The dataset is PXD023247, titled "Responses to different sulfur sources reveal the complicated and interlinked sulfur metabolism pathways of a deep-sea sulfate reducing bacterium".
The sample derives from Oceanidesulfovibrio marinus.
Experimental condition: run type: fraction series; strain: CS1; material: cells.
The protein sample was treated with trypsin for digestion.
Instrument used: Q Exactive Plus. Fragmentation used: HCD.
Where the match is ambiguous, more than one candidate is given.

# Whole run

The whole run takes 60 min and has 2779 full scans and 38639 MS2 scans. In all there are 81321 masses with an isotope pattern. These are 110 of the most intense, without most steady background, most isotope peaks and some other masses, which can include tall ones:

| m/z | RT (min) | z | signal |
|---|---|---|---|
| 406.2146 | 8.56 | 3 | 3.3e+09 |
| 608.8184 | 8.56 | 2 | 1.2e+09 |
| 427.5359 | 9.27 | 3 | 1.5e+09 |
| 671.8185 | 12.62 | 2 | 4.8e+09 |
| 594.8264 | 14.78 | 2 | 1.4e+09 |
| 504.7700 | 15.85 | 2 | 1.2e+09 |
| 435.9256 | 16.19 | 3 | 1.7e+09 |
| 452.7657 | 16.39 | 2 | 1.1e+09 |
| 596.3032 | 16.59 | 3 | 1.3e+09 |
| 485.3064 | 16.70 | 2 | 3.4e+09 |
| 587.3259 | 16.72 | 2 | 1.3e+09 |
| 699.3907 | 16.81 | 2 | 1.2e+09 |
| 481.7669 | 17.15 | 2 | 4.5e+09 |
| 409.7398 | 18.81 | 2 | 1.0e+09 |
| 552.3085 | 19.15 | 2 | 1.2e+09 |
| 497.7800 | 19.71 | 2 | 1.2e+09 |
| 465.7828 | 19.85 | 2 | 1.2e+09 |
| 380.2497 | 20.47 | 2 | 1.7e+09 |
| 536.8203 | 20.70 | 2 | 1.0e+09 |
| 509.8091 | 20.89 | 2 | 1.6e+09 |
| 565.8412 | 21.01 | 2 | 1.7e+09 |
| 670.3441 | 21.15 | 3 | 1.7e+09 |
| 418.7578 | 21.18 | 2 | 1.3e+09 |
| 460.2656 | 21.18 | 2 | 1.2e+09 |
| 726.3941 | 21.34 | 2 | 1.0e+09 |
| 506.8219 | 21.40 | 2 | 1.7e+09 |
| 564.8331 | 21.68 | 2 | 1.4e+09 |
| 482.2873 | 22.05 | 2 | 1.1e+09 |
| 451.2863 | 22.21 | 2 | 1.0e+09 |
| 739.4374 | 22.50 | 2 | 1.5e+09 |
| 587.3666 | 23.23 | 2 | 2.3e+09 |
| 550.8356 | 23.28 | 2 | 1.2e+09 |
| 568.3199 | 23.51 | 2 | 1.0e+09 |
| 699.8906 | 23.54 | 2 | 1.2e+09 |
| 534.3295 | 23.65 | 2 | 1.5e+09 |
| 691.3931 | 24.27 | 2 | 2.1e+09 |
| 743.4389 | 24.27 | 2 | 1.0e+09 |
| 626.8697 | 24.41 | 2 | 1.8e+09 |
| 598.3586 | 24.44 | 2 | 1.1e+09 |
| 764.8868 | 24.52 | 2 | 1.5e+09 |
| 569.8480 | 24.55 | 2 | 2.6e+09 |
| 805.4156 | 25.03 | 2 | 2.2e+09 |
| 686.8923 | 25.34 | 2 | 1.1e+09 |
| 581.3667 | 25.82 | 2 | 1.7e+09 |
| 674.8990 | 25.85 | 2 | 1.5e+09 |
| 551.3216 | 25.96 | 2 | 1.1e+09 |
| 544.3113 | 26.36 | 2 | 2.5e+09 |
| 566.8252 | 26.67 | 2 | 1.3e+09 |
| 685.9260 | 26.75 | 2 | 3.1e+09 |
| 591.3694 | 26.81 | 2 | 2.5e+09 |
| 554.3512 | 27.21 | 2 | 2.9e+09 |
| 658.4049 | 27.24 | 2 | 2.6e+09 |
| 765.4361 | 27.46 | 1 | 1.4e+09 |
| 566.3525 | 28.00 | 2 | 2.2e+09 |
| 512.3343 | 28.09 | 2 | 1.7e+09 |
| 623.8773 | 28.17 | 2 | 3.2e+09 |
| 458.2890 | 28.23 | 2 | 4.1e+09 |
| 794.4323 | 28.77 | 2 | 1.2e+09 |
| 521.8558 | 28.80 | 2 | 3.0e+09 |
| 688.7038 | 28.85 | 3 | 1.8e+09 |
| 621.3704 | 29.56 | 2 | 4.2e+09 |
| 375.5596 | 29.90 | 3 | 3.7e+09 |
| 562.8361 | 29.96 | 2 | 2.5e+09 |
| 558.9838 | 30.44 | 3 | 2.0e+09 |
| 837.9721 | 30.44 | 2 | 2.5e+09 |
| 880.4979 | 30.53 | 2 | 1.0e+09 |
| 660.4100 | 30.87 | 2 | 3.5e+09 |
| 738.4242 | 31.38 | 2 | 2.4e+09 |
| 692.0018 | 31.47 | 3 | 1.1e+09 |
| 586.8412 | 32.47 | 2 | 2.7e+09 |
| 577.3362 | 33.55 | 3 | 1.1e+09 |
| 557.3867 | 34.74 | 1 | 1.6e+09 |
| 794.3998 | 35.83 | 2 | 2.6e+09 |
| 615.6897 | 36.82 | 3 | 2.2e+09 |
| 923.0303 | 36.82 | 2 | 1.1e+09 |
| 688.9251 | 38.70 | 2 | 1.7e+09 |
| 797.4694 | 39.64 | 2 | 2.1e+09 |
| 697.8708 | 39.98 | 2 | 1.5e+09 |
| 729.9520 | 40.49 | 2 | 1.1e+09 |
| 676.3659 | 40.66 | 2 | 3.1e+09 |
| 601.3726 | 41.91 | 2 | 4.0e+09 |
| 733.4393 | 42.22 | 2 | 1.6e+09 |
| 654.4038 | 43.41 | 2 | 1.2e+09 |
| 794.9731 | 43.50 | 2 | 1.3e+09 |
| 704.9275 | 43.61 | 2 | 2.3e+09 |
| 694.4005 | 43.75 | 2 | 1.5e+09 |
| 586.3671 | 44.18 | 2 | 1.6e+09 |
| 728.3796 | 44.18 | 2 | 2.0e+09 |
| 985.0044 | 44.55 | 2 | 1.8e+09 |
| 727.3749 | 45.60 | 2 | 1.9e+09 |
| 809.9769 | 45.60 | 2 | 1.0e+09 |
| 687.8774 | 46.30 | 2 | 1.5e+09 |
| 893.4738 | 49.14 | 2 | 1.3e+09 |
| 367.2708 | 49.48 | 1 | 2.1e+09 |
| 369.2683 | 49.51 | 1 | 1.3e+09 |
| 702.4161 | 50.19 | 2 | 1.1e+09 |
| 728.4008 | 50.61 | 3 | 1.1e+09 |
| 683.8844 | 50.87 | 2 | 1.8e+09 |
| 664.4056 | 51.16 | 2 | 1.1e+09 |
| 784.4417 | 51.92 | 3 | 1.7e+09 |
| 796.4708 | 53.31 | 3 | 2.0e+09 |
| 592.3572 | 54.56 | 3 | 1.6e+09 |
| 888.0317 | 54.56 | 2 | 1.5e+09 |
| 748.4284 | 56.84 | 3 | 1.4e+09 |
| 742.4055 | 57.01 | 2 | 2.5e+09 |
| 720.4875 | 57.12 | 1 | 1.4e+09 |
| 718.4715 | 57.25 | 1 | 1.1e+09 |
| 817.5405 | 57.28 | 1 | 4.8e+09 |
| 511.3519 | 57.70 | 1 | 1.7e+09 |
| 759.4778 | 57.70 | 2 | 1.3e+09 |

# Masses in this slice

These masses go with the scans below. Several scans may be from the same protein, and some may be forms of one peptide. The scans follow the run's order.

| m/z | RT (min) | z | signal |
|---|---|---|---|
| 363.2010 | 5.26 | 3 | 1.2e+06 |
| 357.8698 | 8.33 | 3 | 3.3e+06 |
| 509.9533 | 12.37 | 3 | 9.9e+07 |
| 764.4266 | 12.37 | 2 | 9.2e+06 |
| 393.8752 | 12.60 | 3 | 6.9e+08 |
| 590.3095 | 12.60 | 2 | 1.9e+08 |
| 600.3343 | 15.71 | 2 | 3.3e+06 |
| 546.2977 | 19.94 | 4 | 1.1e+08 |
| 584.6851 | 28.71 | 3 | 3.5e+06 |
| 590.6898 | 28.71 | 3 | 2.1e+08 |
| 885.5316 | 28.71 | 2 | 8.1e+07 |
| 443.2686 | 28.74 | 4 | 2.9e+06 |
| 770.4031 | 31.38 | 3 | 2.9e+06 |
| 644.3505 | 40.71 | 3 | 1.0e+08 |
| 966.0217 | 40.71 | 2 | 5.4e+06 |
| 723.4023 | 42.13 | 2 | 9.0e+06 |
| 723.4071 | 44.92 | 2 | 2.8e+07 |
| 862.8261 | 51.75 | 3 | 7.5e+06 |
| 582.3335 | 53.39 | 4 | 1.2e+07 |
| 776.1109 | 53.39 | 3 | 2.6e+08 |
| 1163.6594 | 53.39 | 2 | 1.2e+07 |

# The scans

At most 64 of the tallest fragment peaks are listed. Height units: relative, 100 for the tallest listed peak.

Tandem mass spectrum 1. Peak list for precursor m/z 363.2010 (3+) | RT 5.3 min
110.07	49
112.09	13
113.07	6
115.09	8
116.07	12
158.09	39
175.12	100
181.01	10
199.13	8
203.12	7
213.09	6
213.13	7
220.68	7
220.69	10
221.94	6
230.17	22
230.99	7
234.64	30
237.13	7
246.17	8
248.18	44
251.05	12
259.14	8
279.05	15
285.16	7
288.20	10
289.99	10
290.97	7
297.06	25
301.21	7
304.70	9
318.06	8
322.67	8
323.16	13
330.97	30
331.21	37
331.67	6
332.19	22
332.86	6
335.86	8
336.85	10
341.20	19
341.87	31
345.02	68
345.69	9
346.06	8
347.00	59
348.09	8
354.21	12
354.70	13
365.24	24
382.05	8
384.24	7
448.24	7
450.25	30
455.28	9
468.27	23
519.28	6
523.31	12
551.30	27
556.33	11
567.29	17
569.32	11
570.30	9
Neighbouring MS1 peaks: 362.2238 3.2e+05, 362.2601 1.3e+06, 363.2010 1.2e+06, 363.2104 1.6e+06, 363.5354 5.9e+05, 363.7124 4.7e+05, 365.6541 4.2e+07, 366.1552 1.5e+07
Peptide call: [TMT6plex]-AM[Oxidation]ATHGVR
Assignment confidence: confident, 99%
From: Pyruvate kinase (pyk, A0A6P1ZEY1)
Marked peaks:
mz,ion
110.07,imm(H)
112.09,imm(R-NH3)
158.09,y1-NH3
175.12,y1
230.17,cleaved tag
234.64,y4(2+)
285.16,y5(2+)
301.21,b1
331.21,y3
341.87,prec-CH4SO(3+)
384.24,b2-CH4SO
448.24,b2
450.25,y4-H2O
455.28,b3-CH4SO
468.27,y4
519.28,b3
551.30,y5-H2O
556.33,b4-CH4SO

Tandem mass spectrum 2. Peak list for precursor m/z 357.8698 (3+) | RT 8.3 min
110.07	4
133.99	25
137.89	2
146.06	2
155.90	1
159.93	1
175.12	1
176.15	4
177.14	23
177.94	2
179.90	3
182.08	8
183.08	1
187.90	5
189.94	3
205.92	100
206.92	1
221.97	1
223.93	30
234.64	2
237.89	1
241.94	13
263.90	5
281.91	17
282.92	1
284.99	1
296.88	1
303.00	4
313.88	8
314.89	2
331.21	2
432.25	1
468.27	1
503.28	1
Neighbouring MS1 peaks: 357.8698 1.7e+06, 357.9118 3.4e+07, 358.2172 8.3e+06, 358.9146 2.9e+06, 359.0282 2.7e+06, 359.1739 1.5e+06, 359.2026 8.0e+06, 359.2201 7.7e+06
Against scan 1, this peptide measures about 15.99 Da lighter. Shared peaks include scan 1's y1, y3, y4 and y4(2+). Moved by the same mass: scan 1's b2 to 432.25, b3 to 503.28.
Peptide call: [TMT6plex]-AMATHGVR
Assignment confidence: probable, 90%
From: Pyruvate kinase (pyk, A0A6P1ZEY1)
Marked peaks:
mz,ion
110.07,imm(H)
175.12,y1
234.64,y4(2+)
331.21,y3
432.25,b2
468.27,y4
503.28,b3

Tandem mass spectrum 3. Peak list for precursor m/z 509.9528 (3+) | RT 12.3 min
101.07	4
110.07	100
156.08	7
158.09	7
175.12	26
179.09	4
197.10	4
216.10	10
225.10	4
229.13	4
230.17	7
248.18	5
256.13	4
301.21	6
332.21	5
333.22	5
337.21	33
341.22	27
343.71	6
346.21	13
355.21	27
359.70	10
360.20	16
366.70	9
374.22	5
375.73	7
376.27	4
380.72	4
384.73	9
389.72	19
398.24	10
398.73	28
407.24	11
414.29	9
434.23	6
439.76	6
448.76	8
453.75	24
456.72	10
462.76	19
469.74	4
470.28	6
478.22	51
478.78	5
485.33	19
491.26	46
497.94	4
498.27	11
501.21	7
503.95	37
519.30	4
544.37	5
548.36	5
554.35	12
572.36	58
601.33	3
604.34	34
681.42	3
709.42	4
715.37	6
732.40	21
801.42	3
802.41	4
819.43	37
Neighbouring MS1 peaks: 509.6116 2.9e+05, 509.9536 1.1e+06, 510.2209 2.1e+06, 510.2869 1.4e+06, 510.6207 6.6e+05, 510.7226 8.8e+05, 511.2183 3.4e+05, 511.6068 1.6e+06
Peptide call: [TMT6plex]-AIASHSQLGSTAR
Assignment confidence: confident, 99%
From: Pyruvate kinase (pyk, A0A6P1ZEY1)
Marked peaks:
mz,ion
101.07,imm(Q)
110.07,imm(H)
158.09,y1-NH3
175.12,y1
197.10,internal SH-CO
216.10,internal SQ
225.10,internal SH
229.13,y2-NH3
230.17,cleaved tag
301.21,b1
346.21,b5-H2O(2+)
355.21,b5(2+)
366.70,y7(2+)
389.72,b6-H2O(2+)
398.73,b6(2+)
414.29,b2
434.23,y4
453.75,b7-H2O(2+)
462.76,b7(2+)
469.74,y9-H2O(2+)
485.33,b3
491.26,y5
503.95,prec-H2O(3+)
519.30,b8(2+)
544.37,a4
554.35,b4-H2O
572.36,b4
604.34,y6
681.42,a5
709.42,b5
715.37,y7-NH3
732.40,y7
801.42,y8-H2O
802.41,y8-NH3
819.43,y8

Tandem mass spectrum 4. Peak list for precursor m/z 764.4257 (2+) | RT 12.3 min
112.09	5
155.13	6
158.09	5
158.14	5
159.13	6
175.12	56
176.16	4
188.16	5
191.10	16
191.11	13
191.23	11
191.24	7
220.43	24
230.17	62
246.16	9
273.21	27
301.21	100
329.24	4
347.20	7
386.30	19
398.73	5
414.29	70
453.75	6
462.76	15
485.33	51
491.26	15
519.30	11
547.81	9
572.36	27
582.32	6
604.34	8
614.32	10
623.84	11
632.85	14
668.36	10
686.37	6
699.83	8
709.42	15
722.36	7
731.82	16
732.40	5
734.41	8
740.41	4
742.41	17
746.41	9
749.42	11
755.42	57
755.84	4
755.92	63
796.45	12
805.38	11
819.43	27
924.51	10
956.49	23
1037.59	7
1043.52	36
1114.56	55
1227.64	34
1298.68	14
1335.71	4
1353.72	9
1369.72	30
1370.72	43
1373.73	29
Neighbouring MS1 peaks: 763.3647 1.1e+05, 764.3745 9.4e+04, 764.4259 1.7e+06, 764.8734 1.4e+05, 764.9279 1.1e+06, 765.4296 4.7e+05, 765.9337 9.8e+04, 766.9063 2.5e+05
Same neutral mass as scan 3, in a different charge state and at about the same time. Shared peaks include that scan's b6(2+), b7(2+), b8(2+), y1, y5, y6, y7 and y8.
Peptide call: [TMT6plex]-AIASHSQLGSTAR
Assignment confidence: confident, 99%
From: Pyruvate kinase (pyk, A0A6P1ZEY1)
Marked peaks:
mz,ion
112.09,imm(R-NH3)
158.09,y1-NH3
175.12,y1
230.17,cleaved tag
246.16,y2
273.21,a1
301.21,b1
347.20,y3
386.30,a2
398.73,b6(2+)
414.29,b2
453.75,b7-H2O(2+)
462.76,b7(2+)
485.33,b3
491.26,y5
519.30,b8(2+)
547.81,b9(2+)
572.36,b4
582.32,b10-H2O(2+)
604.34,y6
614.32,y12(2+)
632.85,b11-H2O(2+)
668.36,b12-H2O(2+)
709.42,b5
732.40,y7
755.42,prec-H2O(2+)
755.92,prec-NH3(2+)
796.45,b6
819.43,y8
924.51,b7
956.49,y9
1037.59,b8
1043.52,y10
1114.56,y11
1227.64,y12
1335.71,b12-H2O

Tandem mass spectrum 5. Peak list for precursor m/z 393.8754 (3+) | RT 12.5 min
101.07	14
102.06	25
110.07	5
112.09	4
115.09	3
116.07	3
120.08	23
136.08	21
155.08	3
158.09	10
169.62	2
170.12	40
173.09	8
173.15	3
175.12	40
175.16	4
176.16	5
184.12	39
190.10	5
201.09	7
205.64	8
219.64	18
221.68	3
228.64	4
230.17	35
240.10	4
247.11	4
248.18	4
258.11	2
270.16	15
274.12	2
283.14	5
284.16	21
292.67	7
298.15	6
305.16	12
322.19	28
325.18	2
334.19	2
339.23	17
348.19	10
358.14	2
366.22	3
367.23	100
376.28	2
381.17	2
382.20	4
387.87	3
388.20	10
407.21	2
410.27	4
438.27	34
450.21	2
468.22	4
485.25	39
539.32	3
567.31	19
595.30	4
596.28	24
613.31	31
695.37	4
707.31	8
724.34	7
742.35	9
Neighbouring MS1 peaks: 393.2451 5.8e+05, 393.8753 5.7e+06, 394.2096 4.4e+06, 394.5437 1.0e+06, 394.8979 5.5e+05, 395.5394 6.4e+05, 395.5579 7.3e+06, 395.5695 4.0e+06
Peptide call: [TMT6plex]-HAEQYFR
Assignment confidence: confident, 99%
From: Pyruvate kinase (pyk, A0A6P1ZEY1)
Marked peaks:
mz,ion
101.07,imm(Q)
102.06,imm(E)
110.07,imm(H)
112.09,imm(R-NH3)
120.08,imm(F)
136.08,imm(Y)
158.09,y1-NH3
173.09,internal AE-CO
175.12,y1
184.12,b1(2+)
201.09,internal AE
219.64,b2(2+)
230.17,cleaved tag
240.10,internal EQ-H2O
258.11,internal EQ
284.16,b3(2+)
305.16,y2-NH3
322.19,y2
339.23,a1
348.19,b4(2+)
367.23,b1
387.87,prec-H2O(3+)
388.20,prec-NH3(3+)
410.27,a2
438.27,b2
468.22,y3-NH3
485.25,y3
539.32,a3
567.31,b3
595.30,y4-H2O
596.28,y4-NH3
613.31,y4
695.37,b4
724.34,y5-H2O
742.35,y5

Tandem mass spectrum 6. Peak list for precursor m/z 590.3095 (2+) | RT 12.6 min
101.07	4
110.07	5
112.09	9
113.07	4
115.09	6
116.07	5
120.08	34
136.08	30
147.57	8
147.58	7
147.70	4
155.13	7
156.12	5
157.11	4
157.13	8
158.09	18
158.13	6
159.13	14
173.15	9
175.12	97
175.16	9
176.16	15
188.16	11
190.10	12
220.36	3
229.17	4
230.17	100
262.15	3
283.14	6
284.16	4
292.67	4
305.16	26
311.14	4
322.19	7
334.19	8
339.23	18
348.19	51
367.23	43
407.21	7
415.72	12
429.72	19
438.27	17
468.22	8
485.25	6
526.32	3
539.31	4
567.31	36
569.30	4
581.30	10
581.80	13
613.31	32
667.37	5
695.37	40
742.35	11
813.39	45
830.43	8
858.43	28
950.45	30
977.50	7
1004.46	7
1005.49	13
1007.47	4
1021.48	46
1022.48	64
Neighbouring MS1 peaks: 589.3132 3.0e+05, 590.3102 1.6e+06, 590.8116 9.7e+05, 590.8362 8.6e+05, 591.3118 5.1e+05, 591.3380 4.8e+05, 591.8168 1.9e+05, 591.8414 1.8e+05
Same neutral mass as scan 5, in a different charge state and at about the same time. The peaks in common include that scan's b3, b4, b4(2+), y1, y2, y3, y4 and y5.
Peptide call: [TMT6plex]-HAEQYFR
Assignment confidence: confident, 99%
From: Pyruvate kinase (pyk, A0A6P1ZEY1)
Marked peaks:
mz,ion
101.07,imm(Q)
110.07,imm(H)
112.09,imm(R-NH3)
120.08,imm(F)
136.08,imm(Y)
157.11,y1-H2O
158.09,y1-NH3
175.12,y1
230.17,cleaved tag
283.14,internal YF-CO
305.16,y2-NH3
311.14,internal YF
322.19,y2
339.23,a1
348.19,b4(2+)
367.23,b1
429.72,b5(2+)
438.27,b2
468.22,y3-NH3
485.25,y3
539.31,a3
567.31,b3
581.30,prec-H2O(2+)
581.80,prec-NH3(2+)
613.31,y4
667.37,a4
695.37,b4
742.35,y5
813.39,y6
830.43,a5
858.43,b5

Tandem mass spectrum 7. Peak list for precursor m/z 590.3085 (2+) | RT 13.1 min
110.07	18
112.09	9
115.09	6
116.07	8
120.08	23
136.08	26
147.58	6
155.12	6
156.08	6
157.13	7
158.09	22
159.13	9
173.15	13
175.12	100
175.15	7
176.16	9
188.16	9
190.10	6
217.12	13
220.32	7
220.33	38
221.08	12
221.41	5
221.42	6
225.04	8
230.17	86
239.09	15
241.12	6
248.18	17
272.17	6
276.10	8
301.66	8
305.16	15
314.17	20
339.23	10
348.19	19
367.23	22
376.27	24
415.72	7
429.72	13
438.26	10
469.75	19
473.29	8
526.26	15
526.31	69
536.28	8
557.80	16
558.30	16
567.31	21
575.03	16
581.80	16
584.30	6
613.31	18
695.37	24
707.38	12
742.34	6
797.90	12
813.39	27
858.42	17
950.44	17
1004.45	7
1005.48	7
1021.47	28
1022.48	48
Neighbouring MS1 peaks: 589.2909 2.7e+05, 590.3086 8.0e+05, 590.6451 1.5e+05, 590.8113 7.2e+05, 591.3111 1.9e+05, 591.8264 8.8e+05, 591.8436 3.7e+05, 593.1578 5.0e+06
The same neutral mass as scan 5, in a different charge state. The peaks in common include scan 5's b1, b2, b3, b4, b4(2+), y1, y4 and y5.
Peptide call: [TMT6plex]-HAEQYFR
Assignment confidence: confident, 99%
From: Pyruvate kinase (pyk, A0A6P1ZEY1)
Marked peaks:
mz,ion
110.07,imm(H)
112.09,imm(R-NH3)
120.08,imm(F)
136.08,imm(Y)
158.09,y1-NH3
175.12,y1
230.17,cleaved tag
305.16,y2-NH3
339.23,a1
348.19,b4(2+)
367.23,b1
429.72,b5(2+)
438.26,b2
567.31,b3
581.80,prec-NH3(2+)
613.31,y4
695.37,b4
742.34,y5
813.39,y6
858.42,b5
1005.48,b6

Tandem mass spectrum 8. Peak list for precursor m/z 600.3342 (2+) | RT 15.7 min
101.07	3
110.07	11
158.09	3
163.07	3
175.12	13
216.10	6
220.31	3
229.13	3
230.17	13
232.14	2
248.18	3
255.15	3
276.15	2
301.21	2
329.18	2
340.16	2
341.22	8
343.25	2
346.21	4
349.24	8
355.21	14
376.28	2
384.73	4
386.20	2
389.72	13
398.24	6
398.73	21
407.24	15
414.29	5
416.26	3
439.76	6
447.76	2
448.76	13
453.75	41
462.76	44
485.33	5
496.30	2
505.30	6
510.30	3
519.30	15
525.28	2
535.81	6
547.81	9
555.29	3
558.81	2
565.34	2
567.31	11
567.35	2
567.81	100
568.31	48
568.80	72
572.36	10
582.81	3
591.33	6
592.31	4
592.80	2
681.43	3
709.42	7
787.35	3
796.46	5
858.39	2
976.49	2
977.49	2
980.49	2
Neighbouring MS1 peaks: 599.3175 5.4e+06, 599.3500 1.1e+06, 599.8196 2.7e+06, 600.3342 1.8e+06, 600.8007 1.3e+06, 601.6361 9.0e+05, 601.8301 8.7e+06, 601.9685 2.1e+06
Against scan 3, the neutral mass is about 328.18 Da lighter. Recurring here: that scan's b2, b3, b4, b5, b5(2+), b6(2+), b7(2+) and b8(2+). Shifted by that mass: scan 3's y5 to 163.07 (y2 here), y6 to 276.15 (y3 here).
Peptide call: [TMT6plex]-AIASHSQLGS
Assignment confidence: confident, 99%
From: Pyruvate kinase (pyk, A0A6P1ZEY1)
Marked peaks:
mz,ion
101.07,imm(Q)
110.07,imm(H)
163.07,y2
230.17,cleaved tag
276.15,y3
301.21,b1
329.18,internal SQL
346.21,b5-H2O(2+)
355.21,b5(2+)
386.20,y4-H2O
389.72,b6-H2O(2+)
398.73,b6(2+)
414.29,b2
453.75,b7-H2O(2+)
462.76,b7(2+)
485.33,b3
510.30,b8-H2O(2+)
519.30,b8(2+)
547.81,b9(2+)
572.36,b4
591.33,prec-H2O(2+)
681.43,a5
709.42,b5
796.46,b6

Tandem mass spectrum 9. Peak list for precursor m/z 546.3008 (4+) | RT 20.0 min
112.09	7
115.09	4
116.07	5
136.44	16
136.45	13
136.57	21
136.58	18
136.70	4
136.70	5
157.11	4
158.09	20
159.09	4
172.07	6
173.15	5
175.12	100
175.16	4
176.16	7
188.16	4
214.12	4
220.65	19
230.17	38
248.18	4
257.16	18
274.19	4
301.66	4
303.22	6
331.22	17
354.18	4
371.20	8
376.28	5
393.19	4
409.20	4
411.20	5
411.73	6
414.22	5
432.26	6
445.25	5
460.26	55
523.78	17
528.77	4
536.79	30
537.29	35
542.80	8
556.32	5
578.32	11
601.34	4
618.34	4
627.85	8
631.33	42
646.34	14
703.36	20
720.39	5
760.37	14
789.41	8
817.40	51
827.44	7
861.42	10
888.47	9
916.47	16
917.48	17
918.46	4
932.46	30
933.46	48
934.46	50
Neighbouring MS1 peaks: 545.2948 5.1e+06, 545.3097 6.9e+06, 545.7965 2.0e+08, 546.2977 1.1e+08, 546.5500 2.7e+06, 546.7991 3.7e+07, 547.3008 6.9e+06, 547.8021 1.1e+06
Peptide call: [TMT6plex]-RPAHMVYAVTPEQQVAR
Assignment confidence: likely, 70%
From: Pyruvate kinase (pyk, A0A6P1ZEY1), if the peptide is right
Marked peaks:
mz,ion
112.09,imm(R-NH3)
157.11,y1-H2O
158.09,y1-NH3
175.12,y1
230.17,cleaved tag
411.73,b5(2+)
414.22,y7(2+)
542.80,b7(2+)
578.32,b8(2+)
601.34,y5
627.85,b9(2+)
631.33,y11(2+)
827.44,y7

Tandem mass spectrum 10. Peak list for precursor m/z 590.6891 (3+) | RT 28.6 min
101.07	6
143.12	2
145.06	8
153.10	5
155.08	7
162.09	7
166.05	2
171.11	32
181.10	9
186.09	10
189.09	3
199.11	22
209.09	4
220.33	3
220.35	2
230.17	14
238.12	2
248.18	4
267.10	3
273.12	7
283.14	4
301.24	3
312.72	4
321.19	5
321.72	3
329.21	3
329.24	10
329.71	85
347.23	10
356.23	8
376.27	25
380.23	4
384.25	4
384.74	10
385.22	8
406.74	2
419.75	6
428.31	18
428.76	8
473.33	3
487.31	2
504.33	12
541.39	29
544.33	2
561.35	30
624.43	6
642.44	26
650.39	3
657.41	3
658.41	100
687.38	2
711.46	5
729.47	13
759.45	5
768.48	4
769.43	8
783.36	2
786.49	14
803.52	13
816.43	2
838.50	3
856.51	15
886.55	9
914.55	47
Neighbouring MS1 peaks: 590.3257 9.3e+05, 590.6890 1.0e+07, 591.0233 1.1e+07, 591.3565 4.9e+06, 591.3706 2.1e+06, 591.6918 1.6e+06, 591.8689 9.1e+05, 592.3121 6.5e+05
Peptide call: [TMT6plex]-VVITSGQPTPGQK[TMT6plex]
Assignment confidence: confident, 99%
From: Pyruvate kinase (pyk, A0A6P1ZEY1)
Marked peaks:
mz,ion
101.07,imm(Q)
145.06,internal SG
155.08,internal PG
171.11,internal PT-CO
181.10,internal PT-H2O
186.09,internal GQ
189.09,internal TS
199.11,internal PT
230.17,cleaved tag
273.12,internal SGQ
283.14,internal GQP
301.24,a1
321.19,y4-NH3(2+)
329.24,b1
329.71,y4(2+)
376.27,y1
380.23,y5(2+)
419.75,y6-H2O(2+)
428.31,b2
428.76,y6(2+)
487.31,y2-NH3
504.33,y2
541.39,b3
544.33,y3-NH3
561.35,y3
624.43,b4-H2O
642.44,b4
658.41,y4
711.46,b5-H2O
729.47,b5
759.45,y5
768.48,b6-H2O
786.49,b6
838.50,y6-H2O
856.51,y6
886.55,a7
914.55,b7

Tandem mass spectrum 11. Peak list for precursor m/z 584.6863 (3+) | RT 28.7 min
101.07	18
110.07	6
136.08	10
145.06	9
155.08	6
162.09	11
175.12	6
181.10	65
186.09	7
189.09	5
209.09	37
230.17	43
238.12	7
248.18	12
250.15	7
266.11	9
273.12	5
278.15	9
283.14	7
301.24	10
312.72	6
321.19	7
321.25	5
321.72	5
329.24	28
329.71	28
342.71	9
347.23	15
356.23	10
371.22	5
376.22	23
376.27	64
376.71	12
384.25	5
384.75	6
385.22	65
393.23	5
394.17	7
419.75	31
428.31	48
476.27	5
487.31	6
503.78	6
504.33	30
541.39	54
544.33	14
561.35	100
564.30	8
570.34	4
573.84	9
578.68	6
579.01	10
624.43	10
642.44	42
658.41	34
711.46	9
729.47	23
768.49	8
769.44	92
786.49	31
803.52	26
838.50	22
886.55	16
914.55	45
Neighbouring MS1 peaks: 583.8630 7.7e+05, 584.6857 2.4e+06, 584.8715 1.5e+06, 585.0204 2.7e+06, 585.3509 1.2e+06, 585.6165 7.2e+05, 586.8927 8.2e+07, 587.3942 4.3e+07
Against scan 10, the neutral mass is about 18.01 Da lighter. The peaks in common include that scan's b5, b6, b7, y1, y2, y3, y4 and y4(2+). Shifted by that mass, divided by the ion's charge: scan 10's y5(2+) to 371.22, y6 to 838.50, y6(2+) to 419.75.
Peptide call: [TMT6plex]-VVITSGQPT[Dehydrated]PGQK[TMT6plex]
Assignment confidence: probable, 90%
From: Pyruvate kinase (pyk, A0A6P1ZEY1)
Marked peaks:
mz,ion
101.07,imm(Q)
145.06,internal SG
155.08,internal PG
181.10,internal PT[Dehydrated]
186.09,internal GQ
189.09,internal TS
230.17,cleaved tag
238.12,internal T[Dehydrated]PG
273.12,internal SGQ
278.15,internal PT[Dehydrated]P
283.14,internal GQP
301.24,a1
321.19,y4-NH3(2+)
329.24,b1
329.71,y4(2+)
371.22,y5(2+)
376.27,y1
419.75,y6(2+)
428.31,b2
487.31,y2-NH3
503.78,y8-NH3(2+)
504.33,y2
541.39,b3
544.33,y3-NH3
561.35,y3
578.68,prec-H2O(3+)
579.01,prec-NH3(3+)
624.43,b4-H2O
642.44,b4
658.41,y4
711.46,b5-H2O
729.47,b5
786.49,b6
838.50,y6
886.55,a7
914.55,b7

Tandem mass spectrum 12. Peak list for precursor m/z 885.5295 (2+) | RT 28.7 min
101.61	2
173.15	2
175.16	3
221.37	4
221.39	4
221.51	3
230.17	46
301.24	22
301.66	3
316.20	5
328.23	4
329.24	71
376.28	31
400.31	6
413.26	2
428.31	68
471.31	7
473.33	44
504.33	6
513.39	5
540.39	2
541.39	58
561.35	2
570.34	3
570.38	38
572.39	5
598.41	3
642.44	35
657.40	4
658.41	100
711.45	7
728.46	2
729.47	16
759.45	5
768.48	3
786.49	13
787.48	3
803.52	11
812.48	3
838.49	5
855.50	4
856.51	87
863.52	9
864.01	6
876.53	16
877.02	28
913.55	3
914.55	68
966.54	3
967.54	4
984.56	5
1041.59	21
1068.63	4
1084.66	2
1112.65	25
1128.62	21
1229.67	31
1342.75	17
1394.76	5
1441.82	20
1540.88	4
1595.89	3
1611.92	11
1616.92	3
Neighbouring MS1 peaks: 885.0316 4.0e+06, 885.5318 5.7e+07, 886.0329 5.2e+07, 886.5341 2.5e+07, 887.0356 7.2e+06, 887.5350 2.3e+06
Same neutral mass as scan 10, in a different charge state and at about the same time. Shared peaks include that scan's b6, b7, y1, y2, y3, y4, y5 and y6.
Peptide call: [TMT6plex]-VVITSGQPTPGQK[TMT6plex]
Assignment confidence: confident, 99%
From: Pyruvate kinase (pyk, A0A6P1ZEY1)
Marked peaks:
mz,ion
230.17,cleaved tag
301.24,a1
329.24,b1
376.28,y1
400.31,a2
428.31,b2
504.33,y2
513.39,a3
541.39,b3
561.35,y3
642.44,b4
658.41,y4
711.45,b5-H2O
729.47,b5
759.45,y5
768.48,b6-H2O
786.49,b6
856.51,y6
876.53,prec-H2O(2+)
877.02,prec-NH3(2+)
914.55,b7
967.54,y7-NH3
984.56,y7
1041.59,y8
1084.66,a9
1112.65,b9
1128.62,y9
1229.67,y10
1342.75,y11
1441.82,y12

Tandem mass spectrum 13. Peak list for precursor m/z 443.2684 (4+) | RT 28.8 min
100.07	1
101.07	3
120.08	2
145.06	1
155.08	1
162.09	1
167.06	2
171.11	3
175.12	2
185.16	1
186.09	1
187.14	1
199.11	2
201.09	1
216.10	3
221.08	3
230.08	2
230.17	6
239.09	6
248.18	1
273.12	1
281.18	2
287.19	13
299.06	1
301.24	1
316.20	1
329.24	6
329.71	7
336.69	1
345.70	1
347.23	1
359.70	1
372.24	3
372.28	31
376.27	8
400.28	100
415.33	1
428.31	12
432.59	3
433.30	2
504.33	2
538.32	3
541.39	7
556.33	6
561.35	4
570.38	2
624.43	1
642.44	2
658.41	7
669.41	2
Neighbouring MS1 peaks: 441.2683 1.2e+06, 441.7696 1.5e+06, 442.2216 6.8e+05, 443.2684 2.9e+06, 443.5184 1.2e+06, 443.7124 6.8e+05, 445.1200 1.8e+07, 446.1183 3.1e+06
Same neutral mass as scan 12, at another charge and at about the same time. Recurring here: that scan's b1, b2, b3, b4, y1, y2, y3 and y4.
Peptide call: [TMT6plex]-VVITSGQPTPGQK[TMT6plex]
Assignment confidence: confident, 99%
From: Pyruvate kinase (pyk, A0A6P1ZEY1)
Marked peaks:
mz,ion
101.07,imm(Q)
230.17,cleaved tag
273.12,internal SGQ
281.18,y3(2+)
301.24,a1
329.24,b1
329.71,y4(2+)
376.27,y1
428.31,b2
504.33,y2
541.39,b3
561.35,y3
624.43,b4-H2O
642.44,b4
658.41,y4

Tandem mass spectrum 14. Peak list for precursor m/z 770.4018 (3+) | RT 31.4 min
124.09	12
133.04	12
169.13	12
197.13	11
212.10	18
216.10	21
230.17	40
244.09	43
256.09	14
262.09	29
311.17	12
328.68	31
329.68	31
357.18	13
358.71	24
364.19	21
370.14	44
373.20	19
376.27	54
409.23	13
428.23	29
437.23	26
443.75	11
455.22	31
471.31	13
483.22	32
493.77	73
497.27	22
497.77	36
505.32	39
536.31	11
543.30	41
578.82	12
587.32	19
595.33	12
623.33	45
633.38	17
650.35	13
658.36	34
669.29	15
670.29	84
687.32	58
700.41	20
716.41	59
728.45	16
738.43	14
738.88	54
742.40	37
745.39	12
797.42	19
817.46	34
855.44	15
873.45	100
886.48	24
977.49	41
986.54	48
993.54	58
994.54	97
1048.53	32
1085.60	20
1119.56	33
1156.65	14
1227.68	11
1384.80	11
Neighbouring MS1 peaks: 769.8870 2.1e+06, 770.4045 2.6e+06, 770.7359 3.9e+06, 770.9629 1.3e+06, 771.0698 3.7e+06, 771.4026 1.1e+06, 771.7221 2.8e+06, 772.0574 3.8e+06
Peptide call: no reliable match

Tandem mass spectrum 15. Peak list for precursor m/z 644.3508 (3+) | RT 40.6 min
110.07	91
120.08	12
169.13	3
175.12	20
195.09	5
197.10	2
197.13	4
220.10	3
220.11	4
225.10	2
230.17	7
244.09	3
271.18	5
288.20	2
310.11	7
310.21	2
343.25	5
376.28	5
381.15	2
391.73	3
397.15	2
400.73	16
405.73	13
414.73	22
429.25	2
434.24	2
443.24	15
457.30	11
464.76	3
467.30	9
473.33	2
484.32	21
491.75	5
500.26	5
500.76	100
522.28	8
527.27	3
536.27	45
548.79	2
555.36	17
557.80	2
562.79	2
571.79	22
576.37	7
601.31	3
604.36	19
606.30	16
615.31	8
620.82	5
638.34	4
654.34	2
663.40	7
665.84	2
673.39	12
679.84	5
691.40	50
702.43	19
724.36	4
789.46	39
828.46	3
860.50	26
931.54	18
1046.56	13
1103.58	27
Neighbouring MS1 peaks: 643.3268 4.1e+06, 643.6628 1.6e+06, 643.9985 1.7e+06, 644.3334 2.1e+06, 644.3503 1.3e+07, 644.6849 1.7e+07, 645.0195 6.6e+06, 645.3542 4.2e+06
Peptide call: [TMT6plex]-LNFSHGDAASFAPVIR
Assignment confidence: confident, 99%
From: Pyruvate kinase (pyk, A0A6P1ZEY1)
Marked peaks:
mz,ion
110.07,imm(H)
120.08,imm(F)
169.13,internal PV-CO
175.12,y1
195.09,internal HG
197.10,internal SH-CO
197.13,internal PV
225.10,internal SH
230.17,cleaved tag
244.09,internal GDA
271.18,y2-NH3
288.20,y2
310.11,internal HGD
310.21,internal PVI
343.25,b1
381.15,internal HGDA
397.15,internal SHGD
405.73,b5-H2O(2+)
414.73,b5(2+)
434.24,b6-H2O(2+)
443.24,b6(2+)
457.30,b2
467.30,y4-NH3
484.32,y4
491.75,b7-H2O(2+)
500.76,b7(2+)
527.27,b8-H2O(2+)
536.27,b8(2+)
555.36,y5
562.79,b9-H2O(2+)
571.79,b9(2+)
576.37,a3
604.36,b3
606.30,b10-H2O(2+)
615.31,b10(2+)
620.82,y12(2+)
638.34,prec-H2O(3+)
663.40,a4
673.39,b4-H2O
679.84,b11-H2O(2+)
691.40,b4
702.43,y6
724.36,b12(2+)
789.46,y7
828.46,b5
860.50,y8
931.54,y9
1046.56,y10
1103.58,y11

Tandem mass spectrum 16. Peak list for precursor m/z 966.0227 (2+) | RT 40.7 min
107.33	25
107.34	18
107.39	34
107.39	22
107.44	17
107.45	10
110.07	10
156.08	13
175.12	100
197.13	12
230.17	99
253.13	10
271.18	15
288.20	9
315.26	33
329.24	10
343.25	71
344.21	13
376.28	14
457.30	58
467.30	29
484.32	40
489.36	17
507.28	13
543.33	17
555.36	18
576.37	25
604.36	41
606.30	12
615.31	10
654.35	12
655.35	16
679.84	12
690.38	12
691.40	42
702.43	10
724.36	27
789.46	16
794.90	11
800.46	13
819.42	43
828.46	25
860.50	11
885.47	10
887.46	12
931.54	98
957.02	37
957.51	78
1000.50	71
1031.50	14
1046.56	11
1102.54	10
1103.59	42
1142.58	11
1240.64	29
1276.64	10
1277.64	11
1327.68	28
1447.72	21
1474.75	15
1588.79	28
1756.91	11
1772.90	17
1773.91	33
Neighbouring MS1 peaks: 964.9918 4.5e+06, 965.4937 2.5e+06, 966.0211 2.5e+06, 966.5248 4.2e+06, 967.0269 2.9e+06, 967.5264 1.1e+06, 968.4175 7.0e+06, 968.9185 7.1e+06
Same neutral mass as scan 15, in a different charge state and at about the same time. The peaks in common include scan 15's y4, y5, y6, y7, y8, y9, y10 and y11.
Peptide call: [TMT6plex]-LNFSHGDAASFAPVIR
Assignment confidence: confident, 99%
From: Pyruvate kinase (pyk, A0A6P1ZEY1)
Marked peaks:
mz,ion
110.07,imm(H)
175.12,y1
197.13,internal PV
230.17,cleaved tag
271.18,y2-NH3
288.20,y2
315.26,a1
343.25,b1
457.30,b2
467.30,y4-NH3
484.32,y4
555.36,y5
576.37,a3
604.36,b3
606.30,b10-H2O(2+)
615.31,b10(2+)
679.84,b11-H2O(2+)
691.40,b4
702.43,y6
724.36,b12(2+)
789.46,y7
794.90,y15(2+)
800.46,a5
828.46,b5
860.50,y8
885.47,b6
931.54,y9
957.02,prec-H2O(2+)
957.51,prec-NH3(2+)
1000.50,b7
1046.56,y10
1103.59,y11
1142.58,b9
1240.64,y12
1327.68,y13
1447.72,b12
1474.75,y14
1588.79,y15
1756.91,b15

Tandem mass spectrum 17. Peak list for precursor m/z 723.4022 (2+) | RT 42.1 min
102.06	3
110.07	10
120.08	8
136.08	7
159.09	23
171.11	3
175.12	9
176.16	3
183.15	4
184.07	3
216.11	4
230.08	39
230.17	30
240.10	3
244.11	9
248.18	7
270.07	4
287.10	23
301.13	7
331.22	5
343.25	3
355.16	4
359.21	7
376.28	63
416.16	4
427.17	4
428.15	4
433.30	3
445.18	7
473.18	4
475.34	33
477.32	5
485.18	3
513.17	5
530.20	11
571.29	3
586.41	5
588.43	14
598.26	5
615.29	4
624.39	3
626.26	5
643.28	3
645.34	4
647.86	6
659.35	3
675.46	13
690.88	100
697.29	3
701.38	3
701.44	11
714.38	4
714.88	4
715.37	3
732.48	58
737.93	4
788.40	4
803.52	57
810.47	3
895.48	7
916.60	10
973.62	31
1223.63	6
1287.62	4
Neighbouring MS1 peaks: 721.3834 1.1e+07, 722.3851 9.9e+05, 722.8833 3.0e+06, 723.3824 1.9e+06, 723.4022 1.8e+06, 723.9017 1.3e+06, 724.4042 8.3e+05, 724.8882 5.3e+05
Peptide call: NDGWGLAGSLVK[TMT6plex]
Assignment confidence: confident, 99%
From: UDP-N-acetylmuramoyl-L-alanyl-D-glutamate--2,6-diaminopimelate ligase (murE, A0ABX6NE43)
Marked peaks:
mz,ion
159.09,imm(W)
171.11,internal GL
216.11,internal GW-CO
230.08,b2
230.17,cleaved tag
244.11,internal GW
270.07,b3-NH3
287.10,b3
301.13,internal GWG
376.28,y1
416.16,internal DGWG
445.18,a4
473.18,b4
475.34,y2
513.17,b5-NH3
530.20,b5
588.43,y3
615.29,a6
626.26,b6-NH3
643.28,b6
675.46,y4
697.29,b7-NH3
714.88,prec-NH3(2+)
732.48,y5
803.52,y6
916.60,y7
973.62,y8

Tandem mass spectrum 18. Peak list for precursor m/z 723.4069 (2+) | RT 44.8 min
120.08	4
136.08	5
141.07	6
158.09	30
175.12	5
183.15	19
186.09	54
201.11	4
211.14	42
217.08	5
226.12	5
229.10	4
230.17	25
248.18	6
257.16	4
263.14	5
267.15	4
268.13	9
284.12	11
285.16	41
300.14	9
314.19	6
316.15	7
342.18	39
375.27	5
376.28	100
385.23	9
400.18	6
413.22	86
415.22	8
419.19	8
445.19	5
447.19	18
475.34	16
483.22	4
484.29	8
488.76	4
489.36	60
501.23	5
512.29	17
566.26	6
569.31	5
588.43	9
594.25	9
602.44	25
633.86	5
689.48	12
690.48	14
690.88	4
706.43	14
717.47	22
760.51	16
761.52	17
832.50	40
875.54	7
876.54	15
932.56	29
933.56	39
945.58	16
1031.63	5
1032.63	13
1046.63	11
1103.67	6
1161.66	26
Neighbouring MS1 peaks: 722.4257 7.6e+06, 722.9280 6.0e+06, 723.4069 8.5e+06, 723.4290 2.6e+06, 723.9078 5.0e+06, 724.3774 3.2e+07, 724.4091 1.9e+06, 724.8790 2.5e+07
Peptide call: NAVDTLDDILK[TMT6plex]
Assignment confidence: confident, 99%
From: Pyruvate kinase (pyk, A0A6P1ZEY1)
Marked peaks:
mz,ion
158.09,a2
186.09,b2
217.08,internal DT
230.17,cleaved tag
257.16,a3
267.15,b3-H2O
268.13,b3-NH3
285.16,b3
316.15,internal VDT
376.28,y1
400.18,b4
445.19,internal DTLD
483.22,b5-H2O
489.36,y2
501.23,b5
602.44,y3
717.47,y4
832.50,y5
945.58,y6
1046.63,y7
1161.66,y8

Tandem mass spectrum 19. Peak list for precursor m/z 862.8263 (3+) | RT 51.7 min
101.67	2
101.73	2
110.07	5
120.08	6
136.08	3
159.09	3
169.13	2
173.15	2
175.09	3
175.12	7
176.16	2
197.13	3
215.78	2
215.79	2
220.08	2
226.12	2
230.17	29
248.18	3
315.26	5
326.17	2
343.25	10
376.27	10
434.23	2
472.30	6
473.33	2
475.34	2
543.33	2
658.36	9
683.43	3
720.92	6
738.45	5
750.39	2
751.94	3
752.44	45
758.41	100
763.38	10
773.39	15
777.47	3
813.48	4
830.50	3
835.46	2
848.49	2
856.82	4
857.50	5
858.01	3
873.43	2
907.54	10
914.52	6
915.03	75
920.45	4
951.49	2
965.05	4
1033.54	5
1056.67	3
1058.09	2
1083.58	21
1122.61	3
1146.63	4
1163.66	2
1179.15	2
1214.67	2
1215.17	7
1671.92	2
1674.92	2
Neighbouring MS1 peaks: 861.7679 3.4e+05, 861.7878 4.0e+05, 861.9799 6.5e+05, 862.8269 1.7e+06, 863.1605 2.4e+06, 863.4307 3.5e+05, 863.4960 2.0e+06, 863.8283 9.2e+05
Peptide call: [TMT6plex]-IEADDFLLK[TMT6plex]PLDPQVTASR
Assignment confidence: confident, 99%
From: diguanylate cyclase (DQK91_12930, A0A6P1ZFW3)
Marked peaks:
mz,ion
120.08,imm(F)
175.12,y1
226.12,internal PQ
230.17,cleaved tag
315.26,a1
326.17,internal PLD
343.25,b1
434.23,y4
472.30,b2
543.33,b3
658.36,b4
683.43,internal K[TMT6plex]PLD
720.92,y11(2+)
752.44,b9(2+)
758.41,y7
773.39,b5
777.47,y12(2+)
856.82,prec-H2O(3+)
873.43,y8
907.54,y14(2+)
915.03,b12(2+)
920.45,b6
965.05,y15(2+)
1033.54,b7
1058.09,y17(2+)
1083.58,y10
1122.61,y18(2+)
1146.63,b8

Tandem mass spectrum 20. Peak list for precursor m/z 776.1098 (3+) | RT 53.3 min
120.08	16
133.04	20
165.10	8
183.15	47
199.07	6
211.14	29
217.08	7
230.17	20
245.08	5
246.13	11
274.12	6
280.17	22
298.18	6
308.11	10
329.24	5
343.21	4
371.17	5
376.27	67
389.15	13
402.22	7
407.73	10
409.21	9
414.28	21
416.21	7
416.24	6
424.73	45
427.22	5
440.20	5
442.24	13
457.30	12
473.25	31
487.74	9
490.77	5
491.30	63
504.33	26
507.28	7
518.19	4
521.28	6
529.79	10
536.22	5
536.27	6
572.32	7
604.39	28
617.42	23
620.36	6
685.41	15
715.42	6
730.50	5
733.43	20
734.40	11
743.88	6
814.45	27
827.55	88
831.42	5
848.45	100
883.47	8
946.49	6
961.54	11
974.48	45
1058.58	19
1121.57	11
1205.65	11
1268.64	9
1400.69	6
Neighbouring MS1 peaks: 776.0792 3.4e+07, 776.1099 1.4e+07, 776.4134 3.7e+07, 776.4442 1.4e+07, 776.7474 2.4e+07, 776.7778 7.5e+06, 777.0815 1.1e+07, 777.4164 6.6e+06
Peptide call: [TMT6plex]-GDLGLEC[Carbamidomethyl]PLSEVPIIQK[TMT6plex]
Assignment confidence: confident, 99%
From: Pyruvate kinase (pyk, A0A6P1ZEY1)
Marked peaks:
mz,ion
133.04,imm(C(cam))
230.17,cleaved tag
280.17,internal PLS-H2O
298.18,internal PLS
371.17,internal C[Carbamidomethyl]PL
376.27,y1
402.22,b2
414.28,y5(2+)
427.22,internal PLSE
504.33,y2
572.32,b4
617.42,y3
685.41,b5
730.50,y4
814.45,b6
827.55,y5
946.49,a7
974.48,b7
1400.69,b11
Likely co-fragmented peptide: [TMT6plex]-VQYNNPLFC[Carbamidomethyl]LDEIDK[TMT6plex]/3 at m/z 776.08, with b2 457.30, y2 491.30, y3 604.39, b3 620.36, y4 733.43, b4 734.40, b5 848.45, y6 961.54, b7 1058.58, y7 1121.57, b8 1205.65, y8 1268.64

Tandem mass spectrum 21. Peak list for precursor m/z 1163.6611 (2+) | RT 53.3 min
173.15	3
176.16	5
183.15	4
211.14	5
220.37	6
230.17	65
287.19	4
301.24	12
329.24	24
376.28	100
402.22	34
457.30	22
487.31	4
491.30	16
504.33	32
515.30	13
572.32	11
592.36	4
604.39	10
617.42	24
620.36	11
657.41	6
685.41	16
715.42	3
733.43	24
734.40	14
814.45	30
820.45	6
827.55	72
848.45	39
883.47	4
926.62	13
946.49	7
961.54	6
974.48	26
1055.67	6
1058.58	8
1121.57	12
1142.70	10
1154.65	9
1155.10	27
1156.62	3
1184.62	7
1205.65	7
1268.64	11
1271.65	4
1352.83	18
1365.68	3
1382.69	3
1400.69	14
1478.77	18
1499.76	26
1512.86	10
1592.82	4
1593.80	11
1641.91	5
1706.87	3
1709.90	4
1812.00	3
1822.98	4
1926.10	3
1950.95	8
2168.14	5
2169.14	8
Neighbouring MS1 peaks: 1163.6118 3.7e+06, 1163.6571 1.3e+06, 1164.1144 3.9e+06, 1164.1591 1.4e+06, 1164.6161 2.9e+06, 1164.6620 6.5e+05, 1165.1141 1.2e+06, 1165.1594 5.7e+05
Same neutral mass as scan 20, at another charge and at about the same time. Recurring here: that scan's b5, b6, b7, b11, y1, y2, y3 and y5.
Peptide call: [TMT6plex]-GDLGLEC[Carbamidomethyl]PLSEVPIIQK[TMT6plex]
Assignment confidence: confident, 99%
From: Pyruvate kinase (pyk, A0A6P1ZEY1)
Marked peaks:
mz,ion
183.15,internal PL-CO
211.14,internal PL
230.17,cleaved tag
287.19,b1
376.28,y1
402.22,b2
487.31,a3
504.33,y2
515.30,b3
572.32,b4
617.42,y3
657.41,a5
685.41,b5
814.45,b6
827.55,y5
926.62,y6
946.49,a7
974.48,b7
1055.67,y7
1142.70,y8
1154.65,prec-H2O(2+)
1156.62,a9
1184.62,b9
1271.65,b10
1352.83,y10
1382.69,b11-H2O
1400.69,b11
1499.76,b12
1512.86,y11
1641.91,y12
1709.90,b14
1812.00,y14
1822.98,b15
Likely co-fragmented peptide: [TMT6plex]-VQYNNPLFC[Carbamidomethyl]LDEIDK[TMT6plex]/2 at m/z 1163.61, with b2 457.30, y2 491.30, y3 604.39, b3 620.36, y4 733.43, b4 734.40, b5 848.45, y6 961.54, b7 1058.58, y7 1121.57, b8 1205.65, y8 1268.64, b9 1365.68, b10 1478.77, y11 1592.82, b11 1593.80, b14 1950.95

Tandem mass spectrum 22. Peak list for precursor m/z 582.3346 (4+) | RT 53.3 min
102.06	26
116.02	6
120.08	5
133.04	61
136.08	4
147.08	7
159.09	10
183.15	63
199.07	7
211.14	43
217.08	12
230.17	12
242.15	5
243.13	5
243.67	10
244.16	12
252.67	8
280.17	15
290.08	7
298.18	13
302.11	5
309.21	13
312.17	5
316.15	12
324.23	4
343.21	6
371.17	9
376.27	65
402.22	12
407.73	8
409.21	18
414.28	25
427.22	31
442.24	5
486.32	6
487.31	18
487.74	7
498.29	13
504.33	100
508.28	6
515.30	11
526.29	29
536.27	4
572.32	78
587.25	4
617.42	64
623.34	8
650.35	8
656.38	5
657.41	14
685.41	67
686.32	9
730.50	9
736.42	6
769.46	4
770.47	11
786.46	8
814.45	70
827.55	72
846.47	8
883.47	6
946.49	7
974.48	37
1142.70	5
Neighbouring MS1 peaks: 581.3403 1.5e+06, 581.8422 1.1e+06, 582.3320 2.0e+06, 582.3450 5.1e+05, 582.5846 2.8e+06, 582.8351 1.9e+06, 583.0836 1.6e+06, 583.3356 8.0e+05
Same neutral mass as scan 21, in a different charge state and at about the same time. The peaks in common include scan 21's b5, b6, b7, y1, y2, y3, y5 and y8.
Peptide call: [TMT6plex]-GDLGLEC[Carbamidomethyl]PLSEVPIIQK[TMT6plex]
Assignment confidence: confident, 99%
From: Pyruvate kinase (pyk, A0A6P1ZEY1)
Marked peaks:
mz,ion
102.06,imm(E)
133.04,imm(C(cam))
183.15,internal PL-CO
199.07,internal SE-H2O
211.14,internal PL
217.08,internal SE
230.17,cleaved tag
242.15,internal IQ
243.13,internal LE
244.16,y2-NH3(2+)
252.67,y2(2+)
280.17,internal PLS-H2O
290.08,internal EC[Carbamidomethyl]
298.18,internal PLS
309.21,y3(2+)
316.15,internal SEV
324.23,internal PII
371.17,internal C[Carbamidomethyl]PL
376.27,y1
402.22,b2
414.28,y5(2+)
427.22,internal PLSE
486.32,y2-H2O
487.31,a3
504.33,y2
515.30,b3
526.29,internal PLSEV
572.32,b4
617.42,y3
623.34,internal PLSEVP
657.41,a5
685.41,b5
730.50,y4
786.46,a6
814.45,b6
827.55,y5
946.49,a7
974.48,b7
1142.70,y8

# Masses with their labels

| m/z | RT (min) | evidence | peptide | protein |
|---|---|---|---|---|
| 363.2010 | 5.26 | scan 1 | [TMT6plex]-AM[Oxidation]ATHGVR | pyk |
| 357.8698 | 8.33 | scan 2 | [TMT6plex]-AMATHGVR | pyk |
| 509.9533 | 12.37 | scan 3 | [TMT6plex]-AIASHSQLGSTAR | pyk |
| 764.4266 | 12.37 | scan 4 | [TMT6plex]-AIASHSQLGSTAR | pyk |
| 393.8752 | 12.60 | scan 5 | [TMT6plex]-HAEQYFR | pyk |
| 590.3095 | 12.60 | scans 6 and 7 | [TMT6plex]-HAEQYFR | pyk |
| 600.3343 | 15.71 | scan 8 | [TMT6plex]-AIASHSQLGS | pyk |
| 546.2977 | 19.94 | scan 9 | [TMT6plex]-RPAHMVYAVTPEQQVAR (uncertain) | pyk, if the peptide is right |
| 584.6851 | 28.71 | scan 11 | [TMT6plex]-VVITSGQPT[Dehydrated]PGQK[TMT6plex] | pyk |
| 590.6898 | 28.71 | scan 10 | [TMT6plex]-VVITSGQPTPGQK[TMT6plex] | pyk |
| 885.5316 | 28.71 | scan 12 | [TMT6plex]-VVITSGQPTPGQK[TMT6plex] | pyk |
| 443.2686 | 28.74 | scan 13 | [TMT6plex]-VVITSGQPTPGQK[TMT6plex] | pyk |
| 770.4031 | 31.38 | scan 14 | unknown | - |
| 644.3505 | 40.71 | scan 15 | [TMT6plex]-LNFSHGDAASFAPVIR | pyk |
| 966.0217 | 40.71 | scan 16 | [TMT6plex]-LNFSHGDAASFAPVIR | pyk |
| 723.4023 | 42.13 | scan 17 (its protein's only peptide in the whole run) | NDGWGLAGSLVK[TMT6plex] | murE (rests on one peptide) |
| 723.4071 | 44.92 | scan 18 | NAVDTLDDILK[TMT6plex] | pyk |
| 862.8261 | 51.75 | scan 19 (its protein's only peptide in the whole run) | [TMT6plex]-IEADDFLLK[TMT6plex]PLDPQVTASR | diguanylate cyclase (A0A6P1ZFW3) (rests on one peptide) |
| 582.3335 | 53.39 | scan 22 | [TMT6plex]-GDLGLEC[Carbamidomethyl]PLSEVPIIQK[TMT6plex] | pyk |
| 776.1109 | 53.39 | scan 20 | [TMT6plex]-GDLGLEC[Carbamidomethyl]PLSEVPIIQK[TMT6plex] | pyk |
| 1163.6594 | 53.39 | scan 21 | [TMT6plex]-GDLGLEC[Carbamidomethyl]PLSEVPIIQK[TMT6plex] | pyk |

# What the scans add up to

- Scans 1, 2, 3, 4, 5, 6, 7, 8, 10, 11, 12, 13, 15, 16, 18, 20, 21 and 22: 8 peptides of Pyruvate kinase (pyk, A0A6P1ZEY1). These scans cover residues 21-28, 32-47, 226-236, 246-262, 335-341, 375-387 and 449-461 of its 473 residues. Scan 9 may belong here too.